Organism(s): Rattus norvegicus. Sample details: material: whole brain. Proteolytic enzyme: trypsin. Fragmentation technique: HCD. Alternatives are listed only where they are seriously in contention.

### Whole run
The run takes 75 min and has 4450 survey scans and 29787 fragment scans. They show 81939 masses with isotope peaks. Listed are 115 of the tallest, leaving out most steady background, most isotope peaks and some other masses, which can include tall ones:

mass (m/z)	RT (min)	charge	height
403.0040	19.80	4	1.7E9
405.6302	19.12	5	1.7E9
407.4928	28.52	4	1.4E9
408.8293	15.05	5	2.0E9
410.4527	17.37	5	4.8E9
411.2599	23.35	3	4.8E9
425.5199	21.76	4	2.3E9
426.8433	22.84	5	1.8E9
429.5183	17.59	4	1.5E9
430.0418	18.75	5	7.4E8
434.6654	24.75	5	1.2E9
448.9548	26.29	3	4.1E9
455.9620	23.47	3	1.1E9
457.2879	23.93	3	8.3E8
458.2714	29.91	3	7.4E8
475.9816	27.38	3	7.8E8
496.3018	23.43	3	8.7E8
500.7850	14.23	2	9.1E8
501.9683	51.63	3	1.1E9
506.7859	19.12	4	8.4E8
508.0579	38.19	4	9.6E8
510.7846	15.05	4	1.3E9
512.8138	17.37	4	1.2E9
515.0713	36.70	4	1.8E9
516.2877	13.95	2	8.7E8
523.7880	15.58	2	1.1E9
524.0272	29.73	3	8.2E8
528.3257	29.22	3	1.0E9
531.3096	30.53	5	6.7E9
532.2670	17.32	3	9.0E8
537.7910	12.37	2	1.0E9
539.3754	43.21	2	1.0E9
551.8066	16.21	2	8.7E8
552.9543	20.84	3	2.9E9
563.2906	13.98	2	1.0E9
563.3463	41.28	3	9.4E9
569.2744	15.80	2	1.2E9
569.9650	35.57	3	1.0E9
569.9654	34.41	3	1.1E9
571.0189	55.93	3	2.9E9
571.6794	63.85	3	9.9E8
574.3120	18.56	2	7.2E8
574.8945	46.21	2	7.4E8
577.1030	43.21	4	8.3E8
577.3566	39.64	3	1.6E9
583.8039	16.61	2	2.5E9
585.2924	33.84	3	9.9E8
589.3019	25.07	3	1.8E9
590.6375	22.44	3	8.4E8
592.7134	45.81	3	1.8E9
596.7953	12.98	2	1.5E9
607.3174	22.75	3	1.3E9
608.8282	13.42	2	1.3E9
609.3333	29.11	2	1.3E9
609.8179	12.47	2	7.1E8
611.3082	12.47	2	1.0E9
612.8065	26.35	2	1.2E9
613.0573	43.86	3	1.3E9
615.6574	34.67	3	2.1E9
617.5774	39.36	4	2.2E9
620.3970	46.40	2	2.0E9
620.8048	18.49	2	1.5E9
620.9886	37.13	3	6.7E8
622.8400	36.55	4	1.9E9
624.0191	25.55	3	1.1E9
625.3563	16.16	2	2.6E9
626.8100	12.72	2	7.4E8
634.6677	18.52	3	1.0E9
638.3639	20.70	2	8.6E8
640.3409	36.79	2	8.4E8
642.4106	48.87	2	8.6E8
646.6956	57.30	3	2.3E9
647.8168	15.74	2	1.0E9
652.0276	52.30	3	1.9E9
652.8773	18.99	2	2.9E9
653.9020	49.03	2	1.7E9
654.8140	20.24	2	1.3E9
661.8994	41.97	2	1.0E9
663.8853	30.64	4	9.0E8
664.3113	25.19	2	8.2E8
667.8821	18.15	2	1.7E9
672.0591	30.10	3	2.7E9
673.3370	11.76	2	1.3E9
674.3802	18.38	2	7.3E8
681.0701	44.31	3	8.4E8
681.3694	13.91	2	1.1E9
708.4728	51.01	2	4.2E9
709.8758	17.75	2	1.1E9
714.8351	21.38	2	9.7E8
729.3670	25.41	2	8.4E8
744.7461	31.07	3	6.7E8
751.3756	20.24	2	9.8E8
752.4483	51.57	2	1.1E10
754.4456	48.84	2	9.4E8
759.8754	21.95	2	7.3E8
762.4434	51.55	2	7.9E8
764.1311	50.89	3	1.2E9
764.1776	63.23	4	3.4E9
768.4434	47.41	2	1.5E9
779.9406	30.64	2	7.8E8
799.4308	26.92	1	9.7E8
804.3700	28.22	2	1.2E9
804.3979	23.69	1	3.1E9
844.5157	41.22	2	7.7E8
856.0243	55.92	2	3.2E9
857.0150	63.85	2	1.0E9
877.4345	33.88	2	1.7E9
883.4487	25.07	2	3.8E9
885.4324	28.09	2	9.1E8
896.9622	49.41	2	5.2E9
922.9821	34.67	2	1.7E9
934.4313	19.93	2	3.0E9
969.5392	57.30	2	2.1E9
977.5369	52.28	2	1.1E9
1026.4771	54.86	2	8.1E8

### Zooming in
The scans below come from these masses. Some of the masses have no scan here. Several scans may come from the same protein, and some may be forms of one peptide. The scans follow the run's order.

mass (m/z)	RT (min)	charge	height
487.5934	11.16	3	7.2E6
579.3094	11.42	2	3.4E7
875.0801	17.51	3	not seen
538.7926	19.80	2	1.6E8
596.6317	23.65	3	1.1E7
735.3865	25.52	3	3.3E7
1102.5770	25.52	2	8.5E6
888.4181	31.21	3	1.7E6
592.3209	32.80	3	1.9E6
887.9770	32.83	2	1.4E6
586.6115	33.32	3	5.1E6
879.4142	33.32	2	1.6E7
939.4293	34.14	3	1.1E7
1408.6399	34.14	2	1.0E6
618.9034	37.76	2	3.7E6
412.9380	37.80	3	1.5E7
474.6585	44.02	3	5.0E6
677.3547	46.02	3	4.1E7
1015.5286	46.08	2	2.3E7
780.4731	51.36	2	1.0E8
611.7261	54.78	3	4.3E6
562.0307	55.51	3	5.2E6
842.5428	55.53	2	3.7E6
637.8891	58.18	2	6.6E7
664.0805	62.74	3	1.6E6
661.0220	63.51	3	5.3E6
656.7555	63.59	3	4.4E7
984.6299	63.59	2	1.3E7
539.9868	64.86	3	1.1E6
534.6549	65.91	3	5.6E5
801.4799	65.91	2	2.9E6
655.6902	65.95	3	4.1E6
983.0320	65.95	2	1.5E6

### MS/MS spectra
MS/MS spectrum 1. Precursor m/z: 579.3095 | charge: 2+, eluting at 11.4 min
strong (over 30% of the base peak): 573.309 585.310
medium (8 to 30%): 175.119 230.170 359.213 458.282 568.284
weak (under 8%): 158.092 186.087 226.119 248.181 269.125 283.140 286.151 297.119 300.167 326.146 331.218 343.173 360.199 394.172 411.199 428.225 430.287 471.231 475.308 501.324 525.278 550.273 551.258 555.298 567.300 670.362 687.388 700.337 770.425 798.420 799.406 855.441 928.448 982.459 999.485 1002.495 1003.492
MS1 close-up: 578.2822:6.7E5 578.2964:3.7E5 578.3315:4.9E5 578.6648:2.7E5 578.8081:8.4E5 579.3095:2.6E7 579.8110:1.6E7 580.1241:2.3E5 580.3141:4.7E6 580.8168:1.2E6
Fragment assignments: y1 +R at 175.119, y3 +GQ at 360.199, y5 +PQ at 585.310, y6 +D at 700.337, y7 +V at 799.406, b1 +[TMT6plex]-E at 359.213, b2 +V at 458.282, b3 +D at 573.309, b4 +P at 670.362, b5 +Q at 798.420, b6 +G at 855.441, y1-NH3 at 158.092, y2-NH3 at 286.151, y3-NH3 at 343.173, y4-NH3 at 471.231, y5-NH3 at 568.284, b3-H2O at 555.298, a1 at 331.218, a2 at 430.287, a5 at 770.425, internal QG at 186.087, internal PQ at 226.119, internal PQG at 283.140, internal PQGQ at 411.199, whole tag at 230.170
Interpretation: [TMT6plex]-EVDPQGQR - confident, 99%

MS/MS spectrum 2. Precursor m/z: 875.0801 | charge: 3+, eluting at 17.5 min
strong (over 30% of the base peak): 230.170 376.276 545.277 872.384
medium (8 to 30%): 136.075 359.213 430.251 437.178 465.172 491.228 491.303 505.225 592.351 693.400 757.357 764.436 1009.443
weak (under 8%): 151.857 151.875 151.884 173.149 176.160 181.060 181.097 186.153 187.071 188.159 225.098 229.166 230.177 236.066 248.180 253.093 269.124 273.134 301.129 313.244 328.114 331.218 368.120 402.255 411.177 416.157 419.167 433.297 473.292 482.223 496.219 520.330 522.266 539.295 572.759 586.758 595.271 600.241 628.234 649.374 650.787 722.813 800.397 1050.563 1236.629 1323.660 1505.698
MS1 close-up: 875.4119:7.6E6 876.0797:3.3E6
Fragment assignments: y1 +K[TMT6plex] at 376.276, y2 +D at 491.303, y3 +T at 592.351, y4 +T at 693.400, y5 +A at 764.436, y8 +GTQ at 1050.563, y10 +GE at 1236.629, y11 +S at 1323.660, b1 +[TMT6plex]-E at 359.213, b2 +A at 430.251, b3 +D at 545.277, b5 +PD at 757.357, b6 +D at 872.384, b7 +H at 1009.443, b7++ at 505.225, b8++ +Y at 586.758, b9++ +Q at 650.787, b11++ +SG at 722.813, y2-H2O at 473.292, b7-H2O++ at 496.219, a1 at 331.218, a2 at 402.255, internal AD at 187.071, internal DH-CO at 225.098, internal DH at 253.093, internal HY-CO at 273.134, internal HY at 301.129, internal DPD at 328.114, internal DDH at 368.120, internal DHY at 416.157, internal PDDH at 465.172, internal PDDHY at 628.234, imm(Y) at 136.075, whole tag at 230.170
Interpretation: [TMT6plex]-EADPDDHYQSGEGTQATTDK[TMT6plex] - confident, 99%

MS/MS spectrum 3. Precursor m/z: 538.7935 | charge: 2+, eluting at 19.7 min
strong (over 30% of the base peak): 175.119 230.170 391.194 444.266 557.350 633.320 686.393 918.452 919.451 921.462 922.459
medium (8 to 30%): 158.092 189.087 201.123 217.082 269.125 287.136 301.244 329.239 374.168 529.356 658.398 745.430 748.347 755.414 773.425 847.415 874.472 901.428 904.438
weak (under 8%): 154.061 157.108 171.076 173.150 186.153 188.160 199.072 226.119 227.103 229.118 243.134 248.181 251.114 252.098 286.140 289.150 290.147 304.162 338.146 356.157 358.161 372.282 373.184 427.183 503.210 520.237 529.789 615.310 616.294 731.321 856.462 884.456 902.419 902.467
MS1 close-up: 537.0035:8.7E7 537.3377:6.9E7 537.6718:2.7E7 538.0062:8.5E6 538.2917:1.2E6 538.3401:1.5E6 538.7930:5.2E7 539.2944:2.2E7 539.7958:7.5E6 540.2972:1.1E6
Fragment assignments: y1 +R at 175.119, y2 +E at 304.162, y3 +S at 391.194, y4 +E at 520.237, y5 +L at 633.320, y6 +D at 748.347, b1 +[TMT6plex]-V at 329.239, b2 +D at 444.266, b3 +L at 557.350, b4 +E at 686.393, b5 +S at 773.425, b6 +E at 902.467, y1-H2O at 157.108, y1-NH3 at 158.092, y2-NH3 at 287.136, y3-H2O at 373.184, y3-NH3 at 374.168, y4-NH3 at 503.210, y5-H2O at 615.310, y5-NH3 at 616.294, y6-NH3 at 731.321, b5-H2O at 755.414, b6-H2O at 884.456, a1 at 301.244, a3 at 529.356, a4 at 658.398, a5 at 745.430, a6 at 874.472, p-H2O++ at 529.789, internal ES-CO at 189.087, internal ES-H2O at 199.072, internal DL-CO at 201.123, internal ES at 217.082, internal DL at 229.118, internal LE at 243.134, internal DLE at 358.161, whole tag at 230.170
Interpretation: [TMT6plex]-VDLESER - confident, 99%

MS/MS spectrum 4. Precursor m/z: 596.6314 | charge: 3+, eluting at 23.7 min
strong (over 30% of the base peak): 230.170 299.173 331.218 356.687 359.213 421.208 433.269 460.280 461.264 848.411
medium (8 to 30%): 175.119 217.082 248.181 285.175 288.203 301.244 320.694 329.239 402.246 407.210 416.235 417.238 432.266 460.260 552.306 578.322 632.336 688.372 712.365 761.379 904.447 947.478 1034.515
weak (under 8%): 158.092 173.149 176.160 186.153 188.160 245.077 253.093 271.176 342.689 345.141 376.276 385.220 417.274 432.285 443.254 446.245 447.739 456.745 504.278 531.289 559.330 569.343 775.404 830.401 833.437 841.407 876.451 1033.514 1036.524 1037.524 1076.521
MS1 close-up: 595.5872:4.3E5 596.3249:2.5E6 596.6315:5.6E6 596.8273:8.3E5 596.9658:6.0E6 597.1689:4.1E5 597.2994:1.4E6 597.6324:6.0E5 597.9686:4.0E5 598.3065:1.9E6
Fragment assignments: y1 +R at 175.119, y2 +I at 288.203, y3 +N at 402.246, y4 +E at 531.289, y5 +T at 632.336, y6 +E at 761.379, y7 +S at 848.411, y8 +V at 947.478, y9 +E at 1076.521, b1 +[TMT6plex]-V at 329.239, b2 +M at 460.280, b3++ +H at 299.173, b4 +D at 712.365, b4++ at 356.687, b5 +E at 841.407, b5++ at 421.208, y1-NH3 at 158.092, y2-NH3 at 271.176, y3-NH3 at 385.220, y7-H2O at 830.401, a1 at 301.244, a2 at 432.285, a3 at 569.343, internal SE at 217.082, internal DE at 245.077, internal HD at 253.093, internal TEN at 345.141, whole tag at 230.170
Interpretation: [TMT6plex]-VMHDEVSETENIR - confident, 99%

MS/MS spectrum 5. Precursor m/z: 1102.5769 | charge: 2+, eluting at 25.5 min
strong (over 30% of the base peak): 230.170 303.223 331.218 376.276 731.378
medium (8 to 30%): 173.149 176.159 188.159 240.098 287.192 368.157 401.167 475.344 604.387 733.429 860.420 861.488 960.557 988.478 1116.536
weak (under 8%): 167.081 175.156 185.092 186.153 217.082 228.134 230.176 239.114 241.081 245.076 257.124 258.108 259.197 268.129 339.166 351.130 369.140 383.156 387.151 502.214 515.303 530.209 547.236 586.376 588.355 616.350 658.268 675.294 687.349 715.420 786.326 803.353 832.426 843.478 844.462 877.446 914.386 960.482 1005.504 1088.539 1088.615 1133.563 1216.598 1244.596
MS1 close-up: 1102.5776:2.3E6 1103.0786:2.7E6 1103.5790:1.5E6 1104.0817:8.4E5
Fragment assignments: y1 +K[TMT6plex] at 376.276, y2 +V at 475.344, y3 +E at 604.387, y4 +E at 733.429, y5 +Q at 861.488, y6 +V at 960.557, y7 +Q at 1088.615, b1 +[TMT6plex]-T at 331.218, b3 +PS at 515.303, b4 +T at 616.350, b5 +D at 731.378, b6 +E at 860.420, b7 +Q at 988.478, b8 +Q at 1116.536, b9 +Q at 1244.596, y3-H2O at 586.376, y4-H2O at 715.420, y5-H2O at 843.478, y5-NH3 at 844.462, a1 at 303.223, a4 at 588.355, a6 at 832.426, a7 at 960.482, a8 at 1088.539, a9 at 1216.598, internal PS-H2O at 167.081, internal PS at 185.092, internal TD at 217.082, internal QV at 228.134, internal EQ-H2O at 240.098, internal DE at 245.076, internal QQ at 257.124, internal EQ at 258.108, internal QEE-H2O at 369.140, internal QEE at 387.151, internal PSTD at 401.167, internal PSTDE at 530.209, internal PSTDEQ at 658.268, whole tag at 230.170
Interpretation: [TMT6plex]-TPSTDEQQQVQEEVK[TMT6plex] - confident, 99%

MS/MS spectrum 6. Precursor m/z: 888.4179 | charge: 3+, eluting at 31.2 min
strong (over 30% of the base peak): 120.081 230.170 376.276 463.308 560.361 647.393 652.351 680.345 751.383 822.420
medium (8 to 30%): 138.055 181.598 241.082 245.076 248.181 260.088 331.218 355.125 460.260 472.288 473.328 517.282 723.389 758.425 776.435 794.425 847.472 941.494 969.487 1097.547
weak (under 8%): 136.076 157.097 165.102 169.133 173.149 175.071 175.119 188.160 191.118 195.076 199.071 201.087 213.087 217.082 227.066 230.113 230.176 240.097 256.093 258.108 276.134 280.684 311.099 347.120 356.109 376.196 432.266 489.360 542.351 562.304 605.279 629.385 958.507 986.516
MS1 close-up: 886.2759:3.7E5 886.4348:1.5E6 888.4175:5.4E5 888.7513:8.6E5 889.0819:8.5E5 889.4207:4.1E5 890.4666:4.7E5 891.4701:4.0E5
Fragment assignments: y1 +K[TMT6plex] at 376.276, y2 +S at 463.308, y3 +P at 560.361, y3++ at 280.684, y4 +S at 647.393, y5 +E at 776.435, y6 +A at 847.472, b1 +[TMT6plex]-T at 331.218, b2 +E at 460.260, b3 +G at 517.282, b4 +Y at 680.345, b5 +A at 751.383, b6 +A at 822.420, b7 +F at 969.487, b8 +Q at 1097.547, y3-H2O at 542.351, y4-H2O at 629.385, y5-H2O at 758.425, y7-H2O at 958.507, a2 at 432.266, a4 at 652.351, a5 at 723.389, a6 at 794.425, a7 at 941.494, internal SS at 175.071, internal ES-H2O at 199.071, internal EA at 201.087, internal ES at 217.082, internal ED-H2O at 227.066, internal QE-CO at 230.113, internal QE-H2O at 240.097, internal ED at 245.076, internal QE at 258.108, internal SGD at 260.088, internal FQ at 276.134, internal DSSG at 347.120, imm(F) at 120.081, imm(Y) at 136.076, whole tag at 230.170
Interpretation: [TMT6plex]-TEGYAAFQEDSSGDEAESPSK[TMT6plex] - confident, 99%

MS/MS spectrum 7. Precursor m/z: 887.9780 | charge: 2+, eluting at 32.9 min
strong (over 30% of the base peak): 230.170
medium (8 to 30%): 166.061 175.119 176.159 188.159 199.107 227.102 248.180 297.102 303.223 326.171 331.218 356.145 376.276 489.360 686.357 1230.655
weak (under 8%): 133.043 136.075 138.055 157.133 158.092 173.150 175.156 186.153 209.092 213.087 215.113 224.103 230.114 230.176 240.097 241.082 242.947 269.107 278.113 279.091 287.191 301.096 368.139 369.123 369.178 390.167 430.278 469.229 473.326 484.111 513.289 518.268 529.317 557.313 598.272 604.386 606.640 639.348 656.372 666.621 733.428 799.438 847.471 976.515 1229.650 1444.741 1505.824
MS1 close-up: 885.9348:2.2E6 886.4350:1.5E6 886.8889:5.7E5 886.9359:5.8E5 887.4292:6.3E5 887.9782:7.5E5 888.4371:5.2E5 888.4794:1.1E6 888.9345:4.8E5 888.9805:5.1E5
Fragment assignments: y1 +K[TMT6plex] at 376.276, y2 +L at 489.360, y3 +D at 604.386, y4 +E at 733.428, y5 +N at 847.471, y6 +E at 976.515, y10 at 1444.741, b1 +[TMT6plex]-T at 331.218, b3 +PE at 557.313, b4 +E at 686.357, b5 +L at 799.438, a1 at 303.223, a3 at 529.317, internal PEE at 356.145, internal PEEL at 469.229, internal PEELE at 598.272, whole tag at 230.170
Interpretation: [TMT6plex]-TPEELENEDLK[TMT6plex] - confident, 99%

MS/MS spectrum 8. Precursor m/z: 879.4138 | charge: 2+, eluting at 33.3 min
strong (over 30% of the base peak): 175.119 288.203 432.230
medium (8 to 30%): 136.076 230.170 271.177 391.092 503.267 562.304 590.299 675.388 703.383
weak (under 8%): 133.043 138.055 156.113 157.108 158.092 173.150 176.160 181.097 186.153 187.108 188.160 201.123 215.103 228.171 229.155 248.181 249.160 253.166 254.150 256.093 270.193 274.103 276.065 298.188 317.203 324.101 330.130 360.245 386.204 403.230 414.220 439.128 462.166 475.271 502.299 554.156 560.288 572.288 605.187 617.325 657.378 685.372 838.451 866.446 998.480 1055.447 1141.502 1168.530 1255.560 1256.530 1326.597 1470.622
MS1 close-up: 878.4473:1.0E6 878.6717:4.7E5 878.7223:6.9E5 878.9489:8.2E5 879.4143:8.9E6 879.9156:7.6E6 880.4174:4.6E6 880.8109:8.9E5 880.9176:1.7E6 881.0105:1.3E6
Fragment assignments: y1 +R at 175.119, y2 +I at 288.203, y3 +D at 403.230, y4 +V at 502.299, y5 +D at 617.325, y8 +YC[Carbamidomethyl]D at 1055.447, y9 +L at 1168.530, y10 +S at 1255.560, y11 +A at 1326.597, b1 +[TMT6plex]-S at 317.203, b2 +D at 432.230, b3 +A at 503.267, b4 +S at 590.299, b5 +L at 703.383, b6 +Y at 866.446, b8 +C[Carbamidomethyl]D at 1141.502, b9 +D at 1256.530, b11 +VD at 1470.622, y1-H2O at 157.108, y1-NH3 at 158.092, y2-H2O at 270.193, y2-NH3 at 271.177, y3-NH3 at 386.204, b2-H2O at 414.220, b4-H2O at 572.288, b5-H2O at 685.372, a3 at 475.271, a4 at 562.304, a5 at 675.388, a6 at 838.451, internal DV-CO at 187.108, internal SL at 201.123, internal DV at 215.103, internal DAS-H2O at 256.093, internal DAS at 274.103, internal C[Carbamidomethyl]D at 276.065, internal YC[Carbamidomethyl] at 324.101, internal DDV at 330.130, internal C[Carbamidomethyl]DD at 391.092, internal YC[Carbamidomethyl]D at 439.128, internal YC[Carbamidomethyl]DD at 554.156, imm(C(cam)) at 133.043, imm(Y) at 136.076, whole tag at 230.170
Interpretation: [TMT6plex]-SDASLYC[Carbamidomethyl]DDVDIR - confident, 99%

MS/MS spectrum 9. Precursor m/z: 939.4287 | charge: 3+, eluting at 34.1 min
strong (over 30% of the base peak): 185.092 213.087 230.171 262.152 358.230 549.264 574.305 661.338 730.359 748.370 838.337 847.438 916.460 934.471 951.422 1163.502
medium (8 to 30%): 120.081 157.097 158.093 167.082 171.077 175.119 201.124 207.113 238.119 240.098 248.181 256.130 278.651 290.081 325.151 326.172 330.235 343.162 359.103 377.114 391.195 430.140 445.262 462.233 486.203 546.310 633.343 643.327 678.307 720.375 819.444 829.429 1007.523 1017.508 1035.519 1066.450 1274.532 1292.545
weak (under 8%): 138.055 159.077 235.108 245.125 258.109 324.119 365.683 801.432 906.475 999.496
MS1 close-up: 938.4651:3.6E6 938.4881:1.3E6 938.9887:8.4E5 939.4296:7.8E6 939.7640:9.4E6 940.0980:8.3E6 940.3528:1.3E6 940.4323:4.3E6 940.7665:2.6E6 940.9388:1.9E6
Fragment assignments: y1 +R at 175.119, y2 +S at 262.152, y3 +E at 391.195, y4 +A at 462.233, y5 +S at 549.264, y6 +E at 678.307, y7 +C[Carbamidomethyl] at 838.337, y8 +I at 951.422, y9 +D at 1066.450, y10 +P at 1163.502, y11 +E at 1292.545, b1 +[TMT6plex]-Q at 358.230, b2 +S at 445.262, b3 +E at 574.305, b4 +S at 661.338, b5 +S at 748.370, b6 +V at 847.438, b7 +S at 934.471, b8 +T at 1035.519, y1-NH3 at 158.093, y2-NH3 at 245.125, y11-H2O at 1274.532, b4-H2O at 643.327, b5-H2O at 730.359, b6-H2O at 829.429, b7-H2O at 916.460, b8-H2O at 1017.508, a1 at 330.235, a3 at 546.310, a4 at 633.343, a5 at 720.375, a6 at 819.444, a7 at 906.475, a8 at 1007.523, internal PS-CO at 157.097, internal SA at 159.077, internal PS-H2O at 167.082, internal PS at 185.092, internal SF-CO at 207.113, internal PD at 213.087, internal SF at 235.108, internal PSA-H2O at 238.119, internal PSA at 256.130, internal C[Carbamidomethyl]E at 290.081, internal PDI at 326.172, internal PSAS at 343.162, internal C[Carbamidomethyl]ES-H2O at 359.103, internal C[Carbamidomethyl]ES at 377.114, internal PDIC[Carbamidomethyl] at 486.203, imm(F) at 120.081, whole tag at 230.171
Interpretation: [TMT6plex]-QSESSVSTPSASFEPDIC[Carbamidomethyl]ESAESR - confident, 99%

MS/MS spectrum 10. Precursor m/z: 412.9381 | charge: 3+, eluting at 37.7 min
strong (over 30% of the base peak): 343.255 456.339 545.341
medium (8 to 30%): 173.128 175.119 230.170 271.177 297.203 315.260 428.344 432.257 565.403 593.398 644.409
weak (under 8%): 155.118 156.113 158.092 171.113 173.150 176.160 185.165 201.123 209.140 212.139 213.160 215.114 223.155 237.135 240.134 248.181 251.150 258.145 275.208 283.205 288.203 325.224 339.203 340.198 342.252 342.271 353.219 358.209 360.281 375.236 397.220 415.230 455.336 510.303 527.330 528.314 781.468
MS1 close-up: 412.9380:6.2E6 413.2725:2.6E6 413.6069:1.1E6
Fragment assignments: y1 +R at 175.119, y2 +I at 288.203, y3 +S at 375.236, y4 +G at 432.257, y5 +L at 545.341, y6 +V at 644.409, y7 +H at 781.468, b1 +[TMT6plex]-I at 343.255, b2 +L at 456.339, b3 +H at 593.398, b3++ at 297.203, y1-NH3 at 158.092, y2-NH3 at 271.177, y3-NH3 at 358.209, y4-NH3 at 415.230, y5-H2O at 527.330, y5-NH3 at 528.314, a1 at 315.260, a2 at 428.344, a3 at 565.403, internal LG at 171.113, internal SI-CO at 173.128, internal VL-CO at 185.165, internal SI at 201.123, internal HV-CO at 209.140, internal VL at 213.160, internal LH-CO at 223.155, internal HV at 237.135, internal LGS-H2O at 240.134, internal LH at 251.150, internal LGS at 258.145, whole tag at 230.170
Interpretation: [TMT6plex]-ILHVLGSIR - confident, 99%

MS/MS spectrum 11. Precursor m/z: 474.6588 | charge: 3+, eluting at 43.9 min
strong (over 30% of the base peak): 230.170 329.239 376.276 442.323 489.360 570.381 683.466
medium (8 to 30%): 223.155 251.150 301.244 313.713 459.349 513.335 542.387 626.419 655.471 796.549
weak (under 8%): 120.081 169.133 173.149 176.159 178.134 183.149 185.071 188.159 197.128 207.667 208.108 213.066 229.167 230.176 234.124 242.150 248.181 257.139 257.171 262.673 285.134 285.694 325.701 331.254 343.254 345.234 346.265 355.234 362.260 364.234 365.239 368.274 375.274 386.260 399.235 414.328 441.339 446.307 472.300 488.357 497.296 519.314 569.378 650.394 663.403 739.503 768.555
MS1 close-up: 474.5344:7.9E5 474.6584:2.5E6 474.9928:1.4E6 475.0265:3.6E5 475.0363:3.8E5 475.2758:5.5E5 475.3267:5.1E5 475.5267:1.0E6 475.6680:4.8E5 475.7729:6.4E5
Fragment assignments: y1 +K[TMT6plex] at 376.276, y2 +L at 489.360, y3 +H at 626.419, y3++ at 313.713, y4 +L at 739.503, b1 +[TMT6plex]-V at 329.239, b2 +I at 442.323, b3 +Q at 570.381, b4 +L at 683.466, b5 +L at 796.549, a1 at 301.244, a2 at 414.328, a3 at 542.387, a4 at 655.471, a5 at 768.555, internal LH-CO at 223.155, internal IQ at 242.150, internal LH at 251.150, internal IQL at 355.234, internal LLH at 364.234, whole tag at 230.170
Interpretation: [TMT6plex]-VIQLLHLK[TMT6plex] - likely, 70% / [TMT6plex]-VIQLLHIK[TMT6plex] - unlikely, 30%
Mass alone cannot separate the I and L versions.

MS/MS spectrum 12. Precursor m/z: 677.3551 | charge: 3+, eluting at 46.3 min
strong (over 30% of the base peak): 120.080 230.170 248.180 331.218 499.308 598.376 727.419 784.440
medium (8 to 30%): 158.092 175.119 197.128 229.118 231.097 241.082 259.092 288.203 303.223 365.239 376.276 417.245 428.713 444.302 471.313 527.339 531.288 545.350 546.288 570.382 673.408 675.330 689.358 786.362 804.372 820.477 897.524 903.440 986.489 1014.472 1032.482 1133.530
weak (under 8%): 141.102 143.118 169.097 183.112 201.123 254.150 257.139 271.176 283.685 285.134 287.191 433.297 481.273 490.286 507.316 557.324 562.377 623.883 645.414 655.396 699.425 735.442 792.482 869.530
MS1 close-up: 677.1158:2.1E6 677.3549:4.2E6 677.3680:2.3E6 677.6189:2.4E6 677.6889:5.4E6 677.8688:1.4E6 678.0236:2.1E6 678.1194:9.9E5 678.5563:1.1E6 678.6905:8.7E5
Fragment assignments: y1 +R at 175.119, y2 +L at 288.203, y3 +E at 417.245, y4 +E at 546.288, y5 +E at 675.330, y6 +E at 804.372, y7 +V at 903.440, y8 +E at 1032.482, y9 +T at 1133.530, b1 +[TMT6plex]-T at 331.218, b3 +PA at 499.308, b4 +V at 598.376, b5 +E at 727.419, b6 +G at 784.440, b7 +L at 897.524, y1-NH3 at 158.092, y2-NH3 at 271.176, y6-H2O at 786.362, y8-H2O at 1014.472, a1 at 303.223, a3 at 471.313, a4 at 570.382, a5 at 699.425, a7 at 869.530, internal PA-CO at 141.102, internal PA at 169.097, internal VE-CO at 201.123, internal VE at 229.118, internal TE at 231.097, internal EE-H2O at 241.082, internal EE at 259.092, whole tag at 230.170
Interpretation: [TMT6plex]-TPAVEGLTEVEEEELR - confident, 99%

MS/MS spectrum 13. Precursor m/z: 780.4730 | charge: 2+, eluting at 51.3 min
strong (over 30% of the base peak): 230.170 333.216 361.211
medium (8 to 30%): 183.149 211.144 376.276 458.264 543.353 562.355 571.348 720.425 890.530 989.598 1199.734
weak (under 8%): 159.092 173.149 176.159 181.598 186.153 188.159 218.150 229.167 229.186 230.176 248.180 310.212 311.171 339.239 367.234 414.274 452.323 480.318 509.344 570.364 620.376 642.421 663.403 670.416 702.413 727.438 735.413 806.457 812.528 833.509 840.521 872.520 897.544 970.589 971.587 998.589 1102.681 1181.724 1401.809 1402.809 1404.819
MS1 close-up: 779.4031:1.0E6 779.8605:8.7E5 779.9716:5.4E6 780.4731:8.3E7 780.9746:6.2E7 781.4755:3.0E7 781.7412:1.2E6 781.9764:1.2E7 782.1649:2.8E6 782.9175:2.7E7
Fragment assignments: y1 +K[TMT6plex] at 376.276, y2 +W at 562.355, y3 +T at 663.403, y4 +G at 720.425, y5 +L at 833.509, y6 +G at 890.530, y7 +V at 989.598, y8 +L at 1102.681, y9 +P at 1199.734, b1 +[TMT6plex]-M at 361.211, b2 +P at 458.264, b3 +L at 571.348, b4 +V at 670.416, b5 +G at 727.438, b6 +L at 840.521, b7 +G at 897.544, b8 +T at 998.589, y4-H2O at 702.413, y6-H2O at 872.520, y7-H2O at 971.587, y9-H2O at 1181.724, a1 at 333.216, a3 at 543.353, a4 at 642.421, a6 at 812.528, a8 at 970.589, internal PL-CO at 183.149, internal PL at 211.144, internal PLV at 310.212, internal PLVG at 367.234, internal PLVGL at 480.318, imm(W) at 159.092, whole tag at 230.170
Interpretation: [TMT6plex]-MPLVGLGTWK[TMT6plex] - possible, 50% / [TMT6plex]-MPIVGLGTWK[TMT6plex] - possible, 50%
Mass alone cannot separate the I and L versions.

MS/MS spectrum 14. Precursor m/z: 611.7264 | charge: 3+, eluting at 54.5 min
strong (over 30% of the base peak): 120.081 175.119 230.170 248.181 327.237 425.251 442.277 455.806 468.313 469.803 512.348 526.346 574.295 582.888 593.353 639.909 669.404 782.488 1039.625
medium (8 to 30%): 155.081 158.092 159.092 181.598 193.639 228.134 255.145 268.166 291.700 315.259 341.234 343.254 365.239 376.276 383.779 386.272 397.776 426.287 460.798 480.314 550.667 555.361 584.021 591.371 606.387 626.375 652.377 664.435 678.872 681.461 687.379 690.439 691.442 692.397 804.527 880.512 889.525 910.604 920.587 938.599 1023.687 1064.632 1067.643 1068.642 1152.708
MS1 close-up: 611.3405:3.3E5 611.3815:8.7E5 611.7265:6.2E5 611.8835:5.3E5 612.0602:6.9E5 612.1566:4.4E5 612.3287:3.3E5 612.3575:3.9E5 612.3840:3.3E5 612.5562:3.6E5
Fragment assignments: y1 +R at 175.119, y4 +PGI at 442.277, y5 +L at 555.361, y6 +N at 669.404, y7 +L at 782.488, y10 +GSL at 1039.625, y11 +L at 1152.708, b1 +[TMT6plex]-R at 386.272, b1++ at 193.639, b3++ +VP at 291.700, b4 +V at 681.461, b4++ at 341.234, b5++ +L at 397.776, b6++ +G at 426.287, b7 +S at 938.599, b7++ at 469.803, b8++ +L at 526.346, b9++ +L at 582.888, b10++ +N at 639.909, y1-NH3 at 158.092, y4-NH3 at 425.251, y6-NH3 at 652.377, b2-NH3 at 468.313, b4-NH3 at 664.435, b7-H2O at 920.587, b7-H2O++ at 460.798, a7 at 910.604, internal PG at 155.081, internal LN at 228.134, internal LPG at 268.166, whole tag at 230.170
Interpretation: [TMT6plex]-RVPVLGSLLNLPGIR - confident, 99%

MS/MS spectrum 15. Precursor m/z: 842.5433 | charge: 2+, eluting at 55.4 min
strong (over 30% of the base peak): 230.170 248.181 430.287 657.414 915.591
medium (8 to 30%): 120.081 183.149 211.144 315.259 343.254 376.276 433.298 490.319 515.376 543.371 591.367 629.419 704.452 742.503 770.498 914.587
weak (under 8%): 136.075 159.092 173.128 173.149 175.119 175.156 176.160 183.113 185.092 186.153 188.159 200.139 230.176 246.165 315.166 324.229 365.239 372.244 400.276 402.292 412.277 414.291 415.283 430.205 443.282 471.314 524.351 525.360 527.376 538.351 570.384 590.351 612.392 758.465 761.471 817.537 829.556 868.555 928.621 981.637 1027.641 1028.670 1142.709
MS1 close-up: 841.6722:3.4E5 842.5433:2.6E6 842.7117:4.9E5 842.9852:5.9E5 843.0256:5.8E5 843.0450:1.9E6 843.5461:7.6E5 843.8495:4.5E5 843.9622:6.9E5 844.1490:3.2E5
Fragment assignments: y1 +K[TMT6plex] at 376.276, y2 +G at 433.298, y3 +G at 490.319, y4 +T at 591.367, y5 +I at 704.452, y6 +I at 817.537, y7 +P at 914.587, b1 +[TMT6plex]-L at 343.254, b2 +S at 430.287, b3 +L at 543.371, b4 +N at 657.414, b5 +I at 770.498, b2-H2O at 412.277, b3-H2O at 525.360, a1 at 315.259, a2 at 402.292, a3 at 515.376, a4 at 629.419, a5 at 742.503, internal IP-CO at 183.149, internal IP at 211.144, internal SLN at 315.166, internal IPI at 324.229, whole tag at 230.170, y7 isotope at 915.591
Interpretation: [TMT6plex]-LSLNIPIITGGK[TMT6plex] - confident, 99%

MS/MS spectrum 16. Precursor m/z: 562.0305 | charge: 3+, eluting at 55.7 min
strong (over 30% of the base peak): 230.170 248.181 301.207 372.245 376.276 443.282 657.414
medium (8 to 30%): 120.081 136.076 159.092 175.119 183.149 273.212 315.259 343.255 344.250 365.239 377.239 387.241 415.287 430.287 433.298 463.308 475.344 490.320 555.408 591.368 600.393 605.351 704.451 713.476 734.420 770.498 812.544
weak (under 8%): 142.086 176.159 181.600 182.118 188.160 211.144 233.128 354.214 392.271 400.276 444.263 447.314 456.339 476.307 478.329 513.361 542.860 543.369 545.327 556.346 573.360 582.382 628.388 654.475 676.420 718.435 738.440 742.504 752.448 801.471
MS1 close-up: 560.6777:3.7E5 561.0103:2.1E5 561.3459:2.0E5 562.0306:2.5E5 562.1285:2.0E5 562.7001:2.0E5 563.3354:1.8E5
The same neutral mass as scan 15, in a different charge state and at about the same time. Shared peaks include that scan's b3, b4, b5, y1, y2, y3, y4 and y5.
Fragment assignments: y1 +K[TMT6plex] at 376.276, y2 +G at 433.298, y3 +G at 490.320, y4 +T at 591.368, y5 +I at 704.451, b1 +[TMT6plex]-L at 343.255, b2 +S at 430.287, b3 +L at 543.369, b4 +N at 657.414, b5 +I at 770.498, y2-H2O at 415.287, y4-H2O at 573.360, a1 at 315.259, a5 at 742.504, whole tag at 230.170
Interpretation: [TMT6plex]-LSLNIPIITGGK[TMT6plex] - confident, 99%

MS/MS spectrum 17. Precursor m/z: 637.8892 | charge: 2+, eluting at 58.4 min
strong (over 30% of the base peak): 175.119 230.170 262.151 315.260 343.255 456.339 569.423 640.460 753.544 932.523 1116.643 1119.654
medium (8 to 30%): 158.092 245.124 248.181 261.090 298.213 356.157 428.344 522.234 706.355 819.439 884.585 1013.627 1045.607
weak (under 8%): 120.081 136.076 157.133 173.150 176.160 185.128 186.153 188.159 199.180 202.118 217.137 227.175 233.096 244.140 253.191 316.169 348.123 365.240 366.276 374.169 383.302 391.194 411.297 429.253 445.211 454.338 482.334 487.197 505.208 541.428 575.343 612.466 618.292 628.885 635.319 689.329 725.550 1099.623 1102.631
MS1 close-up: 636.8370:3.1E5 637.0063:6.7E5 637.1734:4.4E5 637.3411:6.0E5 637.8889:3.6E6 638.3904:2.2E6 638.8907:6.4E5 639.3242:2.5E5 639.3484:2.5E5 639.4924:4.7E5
Fragment assignments: y1 +R at 175.119, y2 +S at 262.151, y3 +E at 391.194, y4 +M at 522.234, y5 +I at 635.319, y6 +A at 706.355, y7 +L at 819.439, y8 +L at 932.523, b1 +[TMT6plex]-L at 343.255, b2 +L at 456.339, b3 +L at 569.423, b4 +A at 640.460, b5 +I at 753.544, b6 +M at 884.585, b7 +E at 1013.627, y1-NH3 at 158.092, y2-H2O at 244.140, y2-NH3 at 245.124, y3-NH3 at 374.169, y4-NH3 at 505.208, y5-NH3 at 618.292, y6-NH3 at 689.329, a1 at 315.260, a2 at 428.344, a3 at 541.428, a4 at 612.466, a5 at 725.550, p-H2O++ at 628.885, internal LA-CO at 157.133, internal LA at 185.128, internal LL-CO at 199.180, internal LL at 227.175, internal ME-CO at 233.096, internal ME at 261.090, internal LLA at 298.213, internal AIM at 316.169, internal MES at 348.123, internal LLAI at 411.297, internal LAIM at 429.253, internal AIME at 445.211, whole tag at 230.170
Interpretation: [TMT6plex]-LLLAIMESR - likely, 70% / [TMT6plex]-LLLALMESR - unlikely, 30%
Mass alone cannot separate the I and L versions.

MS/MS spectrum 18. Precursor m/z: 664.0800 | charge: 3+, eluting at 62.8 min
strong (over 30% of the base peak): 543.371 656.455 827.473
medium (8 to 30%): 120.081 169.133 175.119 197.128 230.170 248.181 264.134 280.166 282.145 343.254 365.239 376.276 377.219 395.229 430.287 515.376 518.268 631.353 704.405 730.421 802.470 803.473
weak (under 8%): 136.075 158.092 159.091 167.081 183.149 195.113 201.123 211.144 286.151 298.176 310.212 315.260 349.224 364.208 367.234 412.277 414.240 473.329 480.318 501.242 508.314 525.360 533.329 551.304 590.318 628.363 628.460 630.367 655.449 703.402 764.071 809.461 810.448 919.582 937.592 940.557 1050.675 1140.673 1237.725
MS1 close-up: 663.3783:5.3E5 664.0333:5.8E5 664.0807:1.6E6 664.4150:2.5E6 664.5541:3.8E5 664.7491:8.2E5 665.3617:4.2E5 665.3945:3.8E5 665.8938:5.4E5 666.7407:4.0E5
Fragment assignments: y1 +R at 175.119, y4 +SQQ at 518.268, y5 +L at 631.353, y6 +V at 730.421, y7 +P at 827.473, y7++ at 414.240, y8 +L at 940.557, y10 +SL at 1140.673, y11 +P at 1237.725, b1 +[TMT6plex]-I at 343.254, b2 +S at 430.287, b3 +I at 543.371, b4 +I at 656.455, b7 +PPS at 937.592, b8 +L at 1050.675, y1-NH3 at 158.092, y2-NH3 at 286.151, y4-NH3 at 501.242, y7-H2O at 809.461, y7-NH3 at 810.448, b2-H2O at 412.277, b3-H2O at 525.360, b7-H2O at 919.582, a1 at 315.260, a3 at 515.376, a4 at 628.460, internal PV-CO at 169.133, internal IP-CO at 183.149, internal PP at 195.113, internal PV at 197.128, internal SI at 201.123, internal IP at 211.144, internal PPS-H2O at 264.134, internal PSL-H2O at 280.166, internal PPS at 282.145, internal PSL at 298.176, internal LPV at 310.212, internal IPPS at 395.229, internal PPSLL at 508.314, whole tag at 230.170
Interpretation: [TMT6plex]-ISIIPPSLLPVLSQQR - confident, 99%

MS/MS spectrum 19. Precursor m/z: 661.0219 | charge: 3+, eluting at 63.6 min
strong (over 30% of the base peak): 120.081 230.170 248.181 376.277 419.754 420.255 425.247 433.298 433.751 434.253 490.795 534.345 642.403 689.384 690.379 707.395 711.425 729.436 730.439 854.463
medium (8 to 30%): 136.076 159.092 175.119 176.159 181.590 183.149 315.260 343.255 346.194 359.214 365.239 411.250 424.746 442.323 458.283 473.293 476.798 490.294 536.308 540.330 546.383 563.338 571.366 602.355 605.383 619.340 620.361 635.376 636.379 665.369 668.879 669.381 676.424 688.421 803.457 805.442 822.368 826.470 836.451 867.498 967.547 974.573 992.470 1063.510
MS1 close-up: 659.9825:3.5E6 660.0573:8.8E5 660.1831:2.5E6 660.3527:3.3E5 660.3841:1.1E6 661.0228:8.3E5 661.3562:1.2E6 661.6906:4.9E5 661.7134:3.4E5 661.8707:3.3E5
Fragment assignments: y1 +K[TMT6plex] at 376.277, y2 +G at 433.298, y3 +T at 534.345, y4 +A at 605.383, b3 +[TMT6plex]-GSV at 473.293, b4 +F at 620.361, b5 +S at 707.395, b6 +F at 854.463, b7 +L at 967.547, y5-CH4SO at 688.421, b4-H2O at 602.355, b5-H2O at 689.384, b6-H2O at 836.451, a6 at 826.470, imm(F) at 120.081, whole tag at 230.170
Interpretation: [TMT6plex]-GSVFSFLFDM[Oxidation]ATGK[TMT6plex] - confident, 99%

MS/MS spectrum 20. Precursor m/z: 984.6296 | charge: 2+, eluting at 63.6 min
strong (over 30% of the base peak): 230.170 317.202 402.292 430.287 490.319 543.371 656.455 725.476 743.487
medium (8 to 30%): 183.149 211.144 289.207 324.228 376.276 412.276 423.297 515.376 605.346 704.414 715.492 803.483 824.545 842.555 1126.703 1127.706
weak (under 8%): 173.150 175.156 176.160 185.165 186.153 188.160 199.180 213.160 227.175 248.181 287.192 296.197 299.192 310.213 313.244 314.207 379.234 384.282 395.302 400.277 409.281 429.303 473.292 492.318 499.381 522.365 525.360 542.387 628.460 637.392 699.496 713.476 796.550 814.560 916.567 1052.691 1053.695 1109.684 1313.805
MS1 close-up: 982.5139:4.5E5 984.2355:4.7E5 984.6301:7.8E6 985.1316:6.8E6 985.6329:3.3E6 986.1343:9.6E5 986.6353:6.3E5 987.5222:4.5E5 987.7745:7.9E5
Fragment assignments: y1 +K[TMT6plex] at 376.276, y2 +N at 490.319, y3 +D at 605.346, y4 +V at 704.414, y5 +V at 803.483, y6 +L at 916.567, y8 +PL at 1126.703, b1 +[TMT6plex]-S at 317.202, b2 +I at 430.287, b3 +L at 543.371, b4 +L at 656.455, b5 +S at 743.487, b6 +V at 842.555, b8 +PL at 1052.691, y2-NH3 at 473.292, y8-NH3 at 1109.684, b2-H2O at 412.276, b3-H2O at 525.360, b5-H2O at 725.476, b6-H2O at 824.545, a1 at 289.207, a2 at 402.292, a3 at 515.376, a4 at 628.460, a5 at 715.492, a6 at 814.560, internal PL-CO at 183.149, internal LV-CO at 185.165, internal IL-CO at 199.180, internal PL at 211.144, internal LV at 213.160, internal IL at 227.175, internal LLS-H2O at 296.197, internal VPL at 310.213, internal LLS at 314.207, internal PLL at 324.228, internal VPLL at 423.297, internal PLLVV at 522.365, internal PLLVVD at 637.392, whole tag at 230.170, b8 isotope at 1053.695, y8 isotope at 1127.706
Interpretation: [TMT6plex]-SILLSVPLLVVDNK[TMT6plex] - confident, 99%

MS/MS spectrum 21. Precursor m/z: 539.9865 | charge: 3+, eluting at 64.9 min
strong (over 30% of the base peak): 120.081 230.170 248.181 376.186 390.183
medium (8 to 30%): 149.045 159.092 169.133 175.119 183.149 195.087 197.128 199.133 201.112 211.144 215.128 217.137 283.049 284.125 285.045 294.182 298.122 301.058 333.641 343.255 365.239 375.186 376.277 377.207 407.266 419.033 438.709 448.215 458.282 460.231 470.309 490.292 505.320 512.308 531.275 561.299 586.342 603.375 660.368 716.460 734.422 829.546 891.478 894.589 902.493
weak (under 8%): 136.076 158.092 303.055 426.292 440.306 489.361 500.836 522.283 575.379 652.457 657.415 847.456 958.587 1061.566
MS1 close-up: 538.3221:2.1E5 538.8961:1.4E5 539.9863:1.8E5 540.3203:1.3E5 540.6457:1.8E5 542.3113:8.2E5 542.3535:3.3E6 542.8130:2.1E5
Fragment assignments: y1 +R at 175.119, y4 +SGE at 448.215, y5 +I at 561.299, y6 +V at 660.368, y8 +LE at 902.493, b1 +[TMT6plex]-L at 343.255, b2 +M[Oxidation] at 490.292, b3 +L at 603.375, b4 +L at 716.460, b5 +L at 829.546, b6 +E at 958.587, y1-NH3 at 158.092, b2-CH4SO at 426.292, b4-CH4SO at 652.457, b6-CH4SO at 894.589, a3 at 575.379, whole tag at 230.170
Interpretation: [TMT6plex]-LM[Oxidation]LLLEVISGER - confident, 99%

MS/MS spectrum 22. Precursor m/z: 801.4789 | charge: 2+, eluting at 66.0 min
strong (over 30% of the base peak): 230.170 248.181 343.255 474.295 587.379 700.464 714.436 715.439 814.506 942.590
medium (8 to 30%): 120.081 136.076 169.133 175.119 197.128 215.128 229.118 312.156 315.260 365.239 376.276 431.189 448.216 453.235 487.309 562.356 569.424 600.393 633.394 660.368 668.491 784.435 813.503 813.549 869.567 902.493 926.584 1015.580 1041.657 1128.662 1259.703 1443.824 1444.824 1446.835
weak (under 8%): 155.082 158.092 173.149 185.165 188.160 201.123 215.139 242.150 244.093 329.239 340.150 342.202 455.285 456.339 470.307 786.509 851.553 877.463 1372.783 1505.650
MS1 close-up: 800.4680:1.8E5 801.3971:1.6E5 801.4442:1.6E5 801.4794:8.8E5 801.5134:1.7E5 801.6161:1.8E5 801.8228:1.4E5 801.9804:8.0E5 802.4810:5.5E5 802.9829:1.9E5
Relative to scan 21, this peptide measures about 15.99 Da lighter. The peaks in common include that scan's b1, y1, y4, y6 and y8. Shifted by that mass: that scan's b2 to 474.295, b3 to 587.379, b4 to 700.464, b5 to 813.549, b6 to 942.590.
Fragment assignments: y1 +R at 175.119, y4 +SGE at 448.216, y6 +VI at 660.368, y8 +LE at 902.493, y9 +L at 1015.580, y10 +L at 1128.662, y11 +M at 1259.703, b1 +[TMT6plex]-L at 343.255, b2 +M at 474.295, b3 +L at 587.379, b4 +L at 700.464, b5 +L at 813.549, b6 +E at 942.590, b7 +V at 1041.657, y1-NH3 at 158.092, y4-NH3 at 431.189, a1 at 315.260, internal LEV at 342.202, internal LLEV at 455.285, whole tag at 230.170
Interpretation: [TMT6plex]-LMLLLEVISGER - confident, 99%

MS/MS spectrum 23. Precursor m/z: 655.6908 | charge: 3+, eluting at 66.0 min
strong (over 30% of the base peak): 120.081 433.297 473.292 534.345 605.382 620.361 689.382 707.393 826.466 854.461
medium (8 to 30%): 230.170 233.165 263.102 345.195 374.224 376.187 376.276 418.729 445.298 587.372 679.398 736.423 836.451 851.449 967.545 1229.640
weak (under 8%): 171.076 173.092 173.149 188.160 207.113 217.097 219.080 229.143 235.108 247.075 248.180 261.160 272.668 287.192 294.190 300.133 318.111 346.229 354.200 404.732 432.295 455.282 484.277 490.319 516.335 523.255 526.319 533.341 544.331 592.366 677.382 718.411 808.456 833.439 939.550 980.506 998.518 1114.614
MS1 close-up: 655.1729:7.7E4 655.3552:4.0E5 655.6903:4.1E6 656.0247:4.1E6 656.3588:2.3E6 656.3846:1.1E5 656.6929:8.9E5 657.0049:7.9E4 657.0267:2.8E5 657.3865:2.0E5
Against scan 19, this peptide measures about 15.99 Da lighter. Shared peaks include scan 19's b4, b5, b6, b7, y1, y2, y3 and y4.
Fragment assignments: y1 +K[TMT6plex] at 376.276, y2 +G at 433.297, y3 +T at 534.345, y4 +A at 605.382, y5 +M at 736.423, y6 +D at 851.449, y7 +F at 998.518, b1 +[TMT6plex]-G at 287.192, b2 +S at 374.224, b3 +V at 473.292, b4 +F at 620.361, b5 +S at 707.393, b6 +F at 854.461, b7 +L at 967.545, b8 +F at 1114.614, b9 +D at 1229.640, y3-H2O at 516.335, y4-H2O at 587.372, y4-H2O++ at 294.190, y5-H2O at 718.411, y6-H2O at 833.439, y7-H2O at 980.506, b3-H2O at 455.282, b5-H2O at 689.382, b6-H2O at 836.451, a2 at 346.229, a3 at 445.298, a4 at 592.366, a5 at 679.398, a6 at 826.466, a7 at 939.550, internal AT at 173.092, internal FS-CO at 207.113, internal FS-H2O at 217.097, internal DM-CO at 219.080, internal FL-CO at 233.165, internal FS at 235.108, internal DM at 247.075, internal FL at 261.160, internal FD at 263.102, internal DMA at 318.111, internal LFD at 376.187, internal FLFD at 523.255, imm(F) at 120.081, whole tag at 230.170
Interpretation: [TMT6plex]-GSVFSFLFDMATGK[TMT6plex] - confident, 99%

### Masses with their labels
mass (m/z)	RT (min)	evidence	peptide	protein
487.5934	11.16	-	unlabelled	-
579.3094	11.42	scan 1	[TMT6plex]-EVDPQGQR	Dnm1
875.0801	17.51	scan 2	[TMT6plex]-EADPDDHYQSGEGTQATTDK[TMT6plex]	Itpr1
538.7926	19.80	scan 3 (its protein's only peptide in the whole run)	[TMT6plex]-VDLESER	Rap2a (rests on one peptide)
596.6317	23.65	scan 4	[TMT6plex]-VMHDEVSETENIR	Rasgrf1
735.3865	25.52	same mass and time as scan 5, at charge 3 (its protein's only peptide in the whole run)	[TMT6plex]-TPSTDEQQQVQEEVK[TMT6plex]	C9h2orf88 (rests on one peptide)
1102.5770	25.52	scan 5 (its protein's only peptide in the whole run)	[TMT6plex]-TPSTDEQQQVQEEVK[TMT6plex]	C9h2orf88 (rests on one peptide)
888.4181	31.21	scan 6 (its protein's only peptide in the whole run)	[TMT6plex]-TEGYAAFQEDSSGDEAESPSK[TMT6plex]	Ralbp1 (rests on one peptide)
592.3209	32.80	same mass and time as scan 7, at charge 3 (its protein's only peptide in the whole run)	[TMT6plex]-TPEELENEDLK[TMT6plex]	Sec14l1 (rests on one peptide)
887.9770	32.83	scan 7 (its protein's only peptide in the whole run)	[TMT6plex]-TPEELENEDLK[TMT6plex]	Sec14l1 (rests on one peptide)
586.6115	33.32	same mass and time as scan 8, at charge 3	[TMT6plex]-SDASLYC[Carbamidomethyl]DDVDIR	Rasgrf1
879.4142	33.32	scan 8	[TMT6plex]-SDASLYC[Carbamidomethyl]DDVDIR	Rasgrf1
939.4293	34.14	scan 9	[TMT6plex]-QSESSVSTPSASFEPDIC[Carbamidomethyl]ESAESR	Ubxn4
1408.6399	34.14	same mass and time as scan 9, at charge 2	[TMT6plex]-QSESSVSTPSASFEPDIC[Carbamidomethyl]ESAESR	Ubxn4
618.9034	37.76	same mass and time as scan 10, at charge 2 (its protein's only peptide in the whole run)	[TMT6plex]-ILHVLGSIR	Actr10 (rests on one peptide)
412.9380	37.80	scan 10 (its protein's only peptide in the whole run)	[TMT6plex]-ILHVLGSIR	Actr10 (rests on one peptide)
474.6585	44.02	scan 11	[TMT6plex]-VIQLLHLK[TMT6plex] (I or L uncertain)	Itpr1 (or a close relative)
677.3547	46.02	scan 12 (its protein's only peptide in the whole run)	[TMT6plex]-TPAVEGLTEVEEEELR	Tpd52l2 (rests on one peptide)
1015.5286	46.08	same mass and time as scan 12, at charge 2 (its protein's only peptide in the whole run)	[TMT6plex]-TPAVEGLTEVEEEELR	Tpd52l2 (rests on one peptide)
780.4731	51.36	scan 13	[TMT6plex]-MPLVGLGTWK[TMT6plex] (I or L uncertain)	Akr1b7
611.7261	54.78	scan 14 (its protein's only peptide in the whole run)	[TMT6plex]-RVPVLGSLLNLPGIR	Golt1b (rests on one peptide)
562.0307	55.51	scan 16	[TMT6plex]-LSLNIPIITGGK[TMT6plex]	Rasgrf1
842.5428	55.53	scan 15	[TMT6plex]-LSLNIPIITGGK[TMT6plex]	Rasgrf1
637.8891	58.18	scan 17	[TMT6plex]-LLLAIMESR (I or L uncertain)	Itpr1 (or a close relative)
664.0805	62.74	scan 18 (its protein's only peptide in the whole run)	[TMT6plex]-ISIIPPSLLPVLSQQR	Cd180 (rests on one peptide)
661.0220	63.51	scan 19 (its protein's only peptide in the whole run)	[TMT6plex]-GSVFSFLFDM[Oxidation]ATGK[TMT6plex]	Wdr13 (rests on one peptide)
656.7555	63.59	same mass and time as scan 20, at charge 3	[TMT6plex]-SILLSVPLLVVDNK[TMT6plex]	Copa
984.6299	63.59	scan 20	[TMT6plex]-SILLSVPLLVVDNK[TMT6plex]	Copa
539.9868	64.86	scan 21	[TMT6plex]-LM[Oxidation]LLLEVISGER	Actn1 (or a close relative)
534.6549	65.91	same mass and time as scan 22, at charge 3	[TMT6plex]-LMLLLEVISGER	Actn1 (or a close relative)
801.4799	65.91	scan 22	[TMT6plex]-LMLLLEVISGER	Actn1 (or a close relative)
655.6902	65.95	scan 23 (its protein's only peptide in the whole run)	[TMT6plex]-GSVFSFLFDMATGK[TMT6plex]	Wdr13 (rests on one peptide)
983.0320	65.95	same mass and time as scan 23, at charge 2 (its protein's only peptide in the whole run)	[TMT6plex]-GSVFSFLFDMATGK[TMT6plex]	Wdr13 (rests on one peptide)

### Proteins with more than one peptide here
- Scans 2, 11 and 17: 3 peptides of Inositol 1,4,5-trisphosphate-gated calcium channel ITPR1 (Itpr1, P29994). These scans cover residues 120-127, 1933-1952 and 2095-2103 of its 2750 residues. 2 of the peptides could also come from a close relative.
- Scans 4, 8, 15 and 16: 3 peptides of Ras-specific guanine nucleotide-releasing factor 1 (Rasgrf1, P28818). These scans cover residues 422-434, 608-620 and 738-749 of its 1244 residues.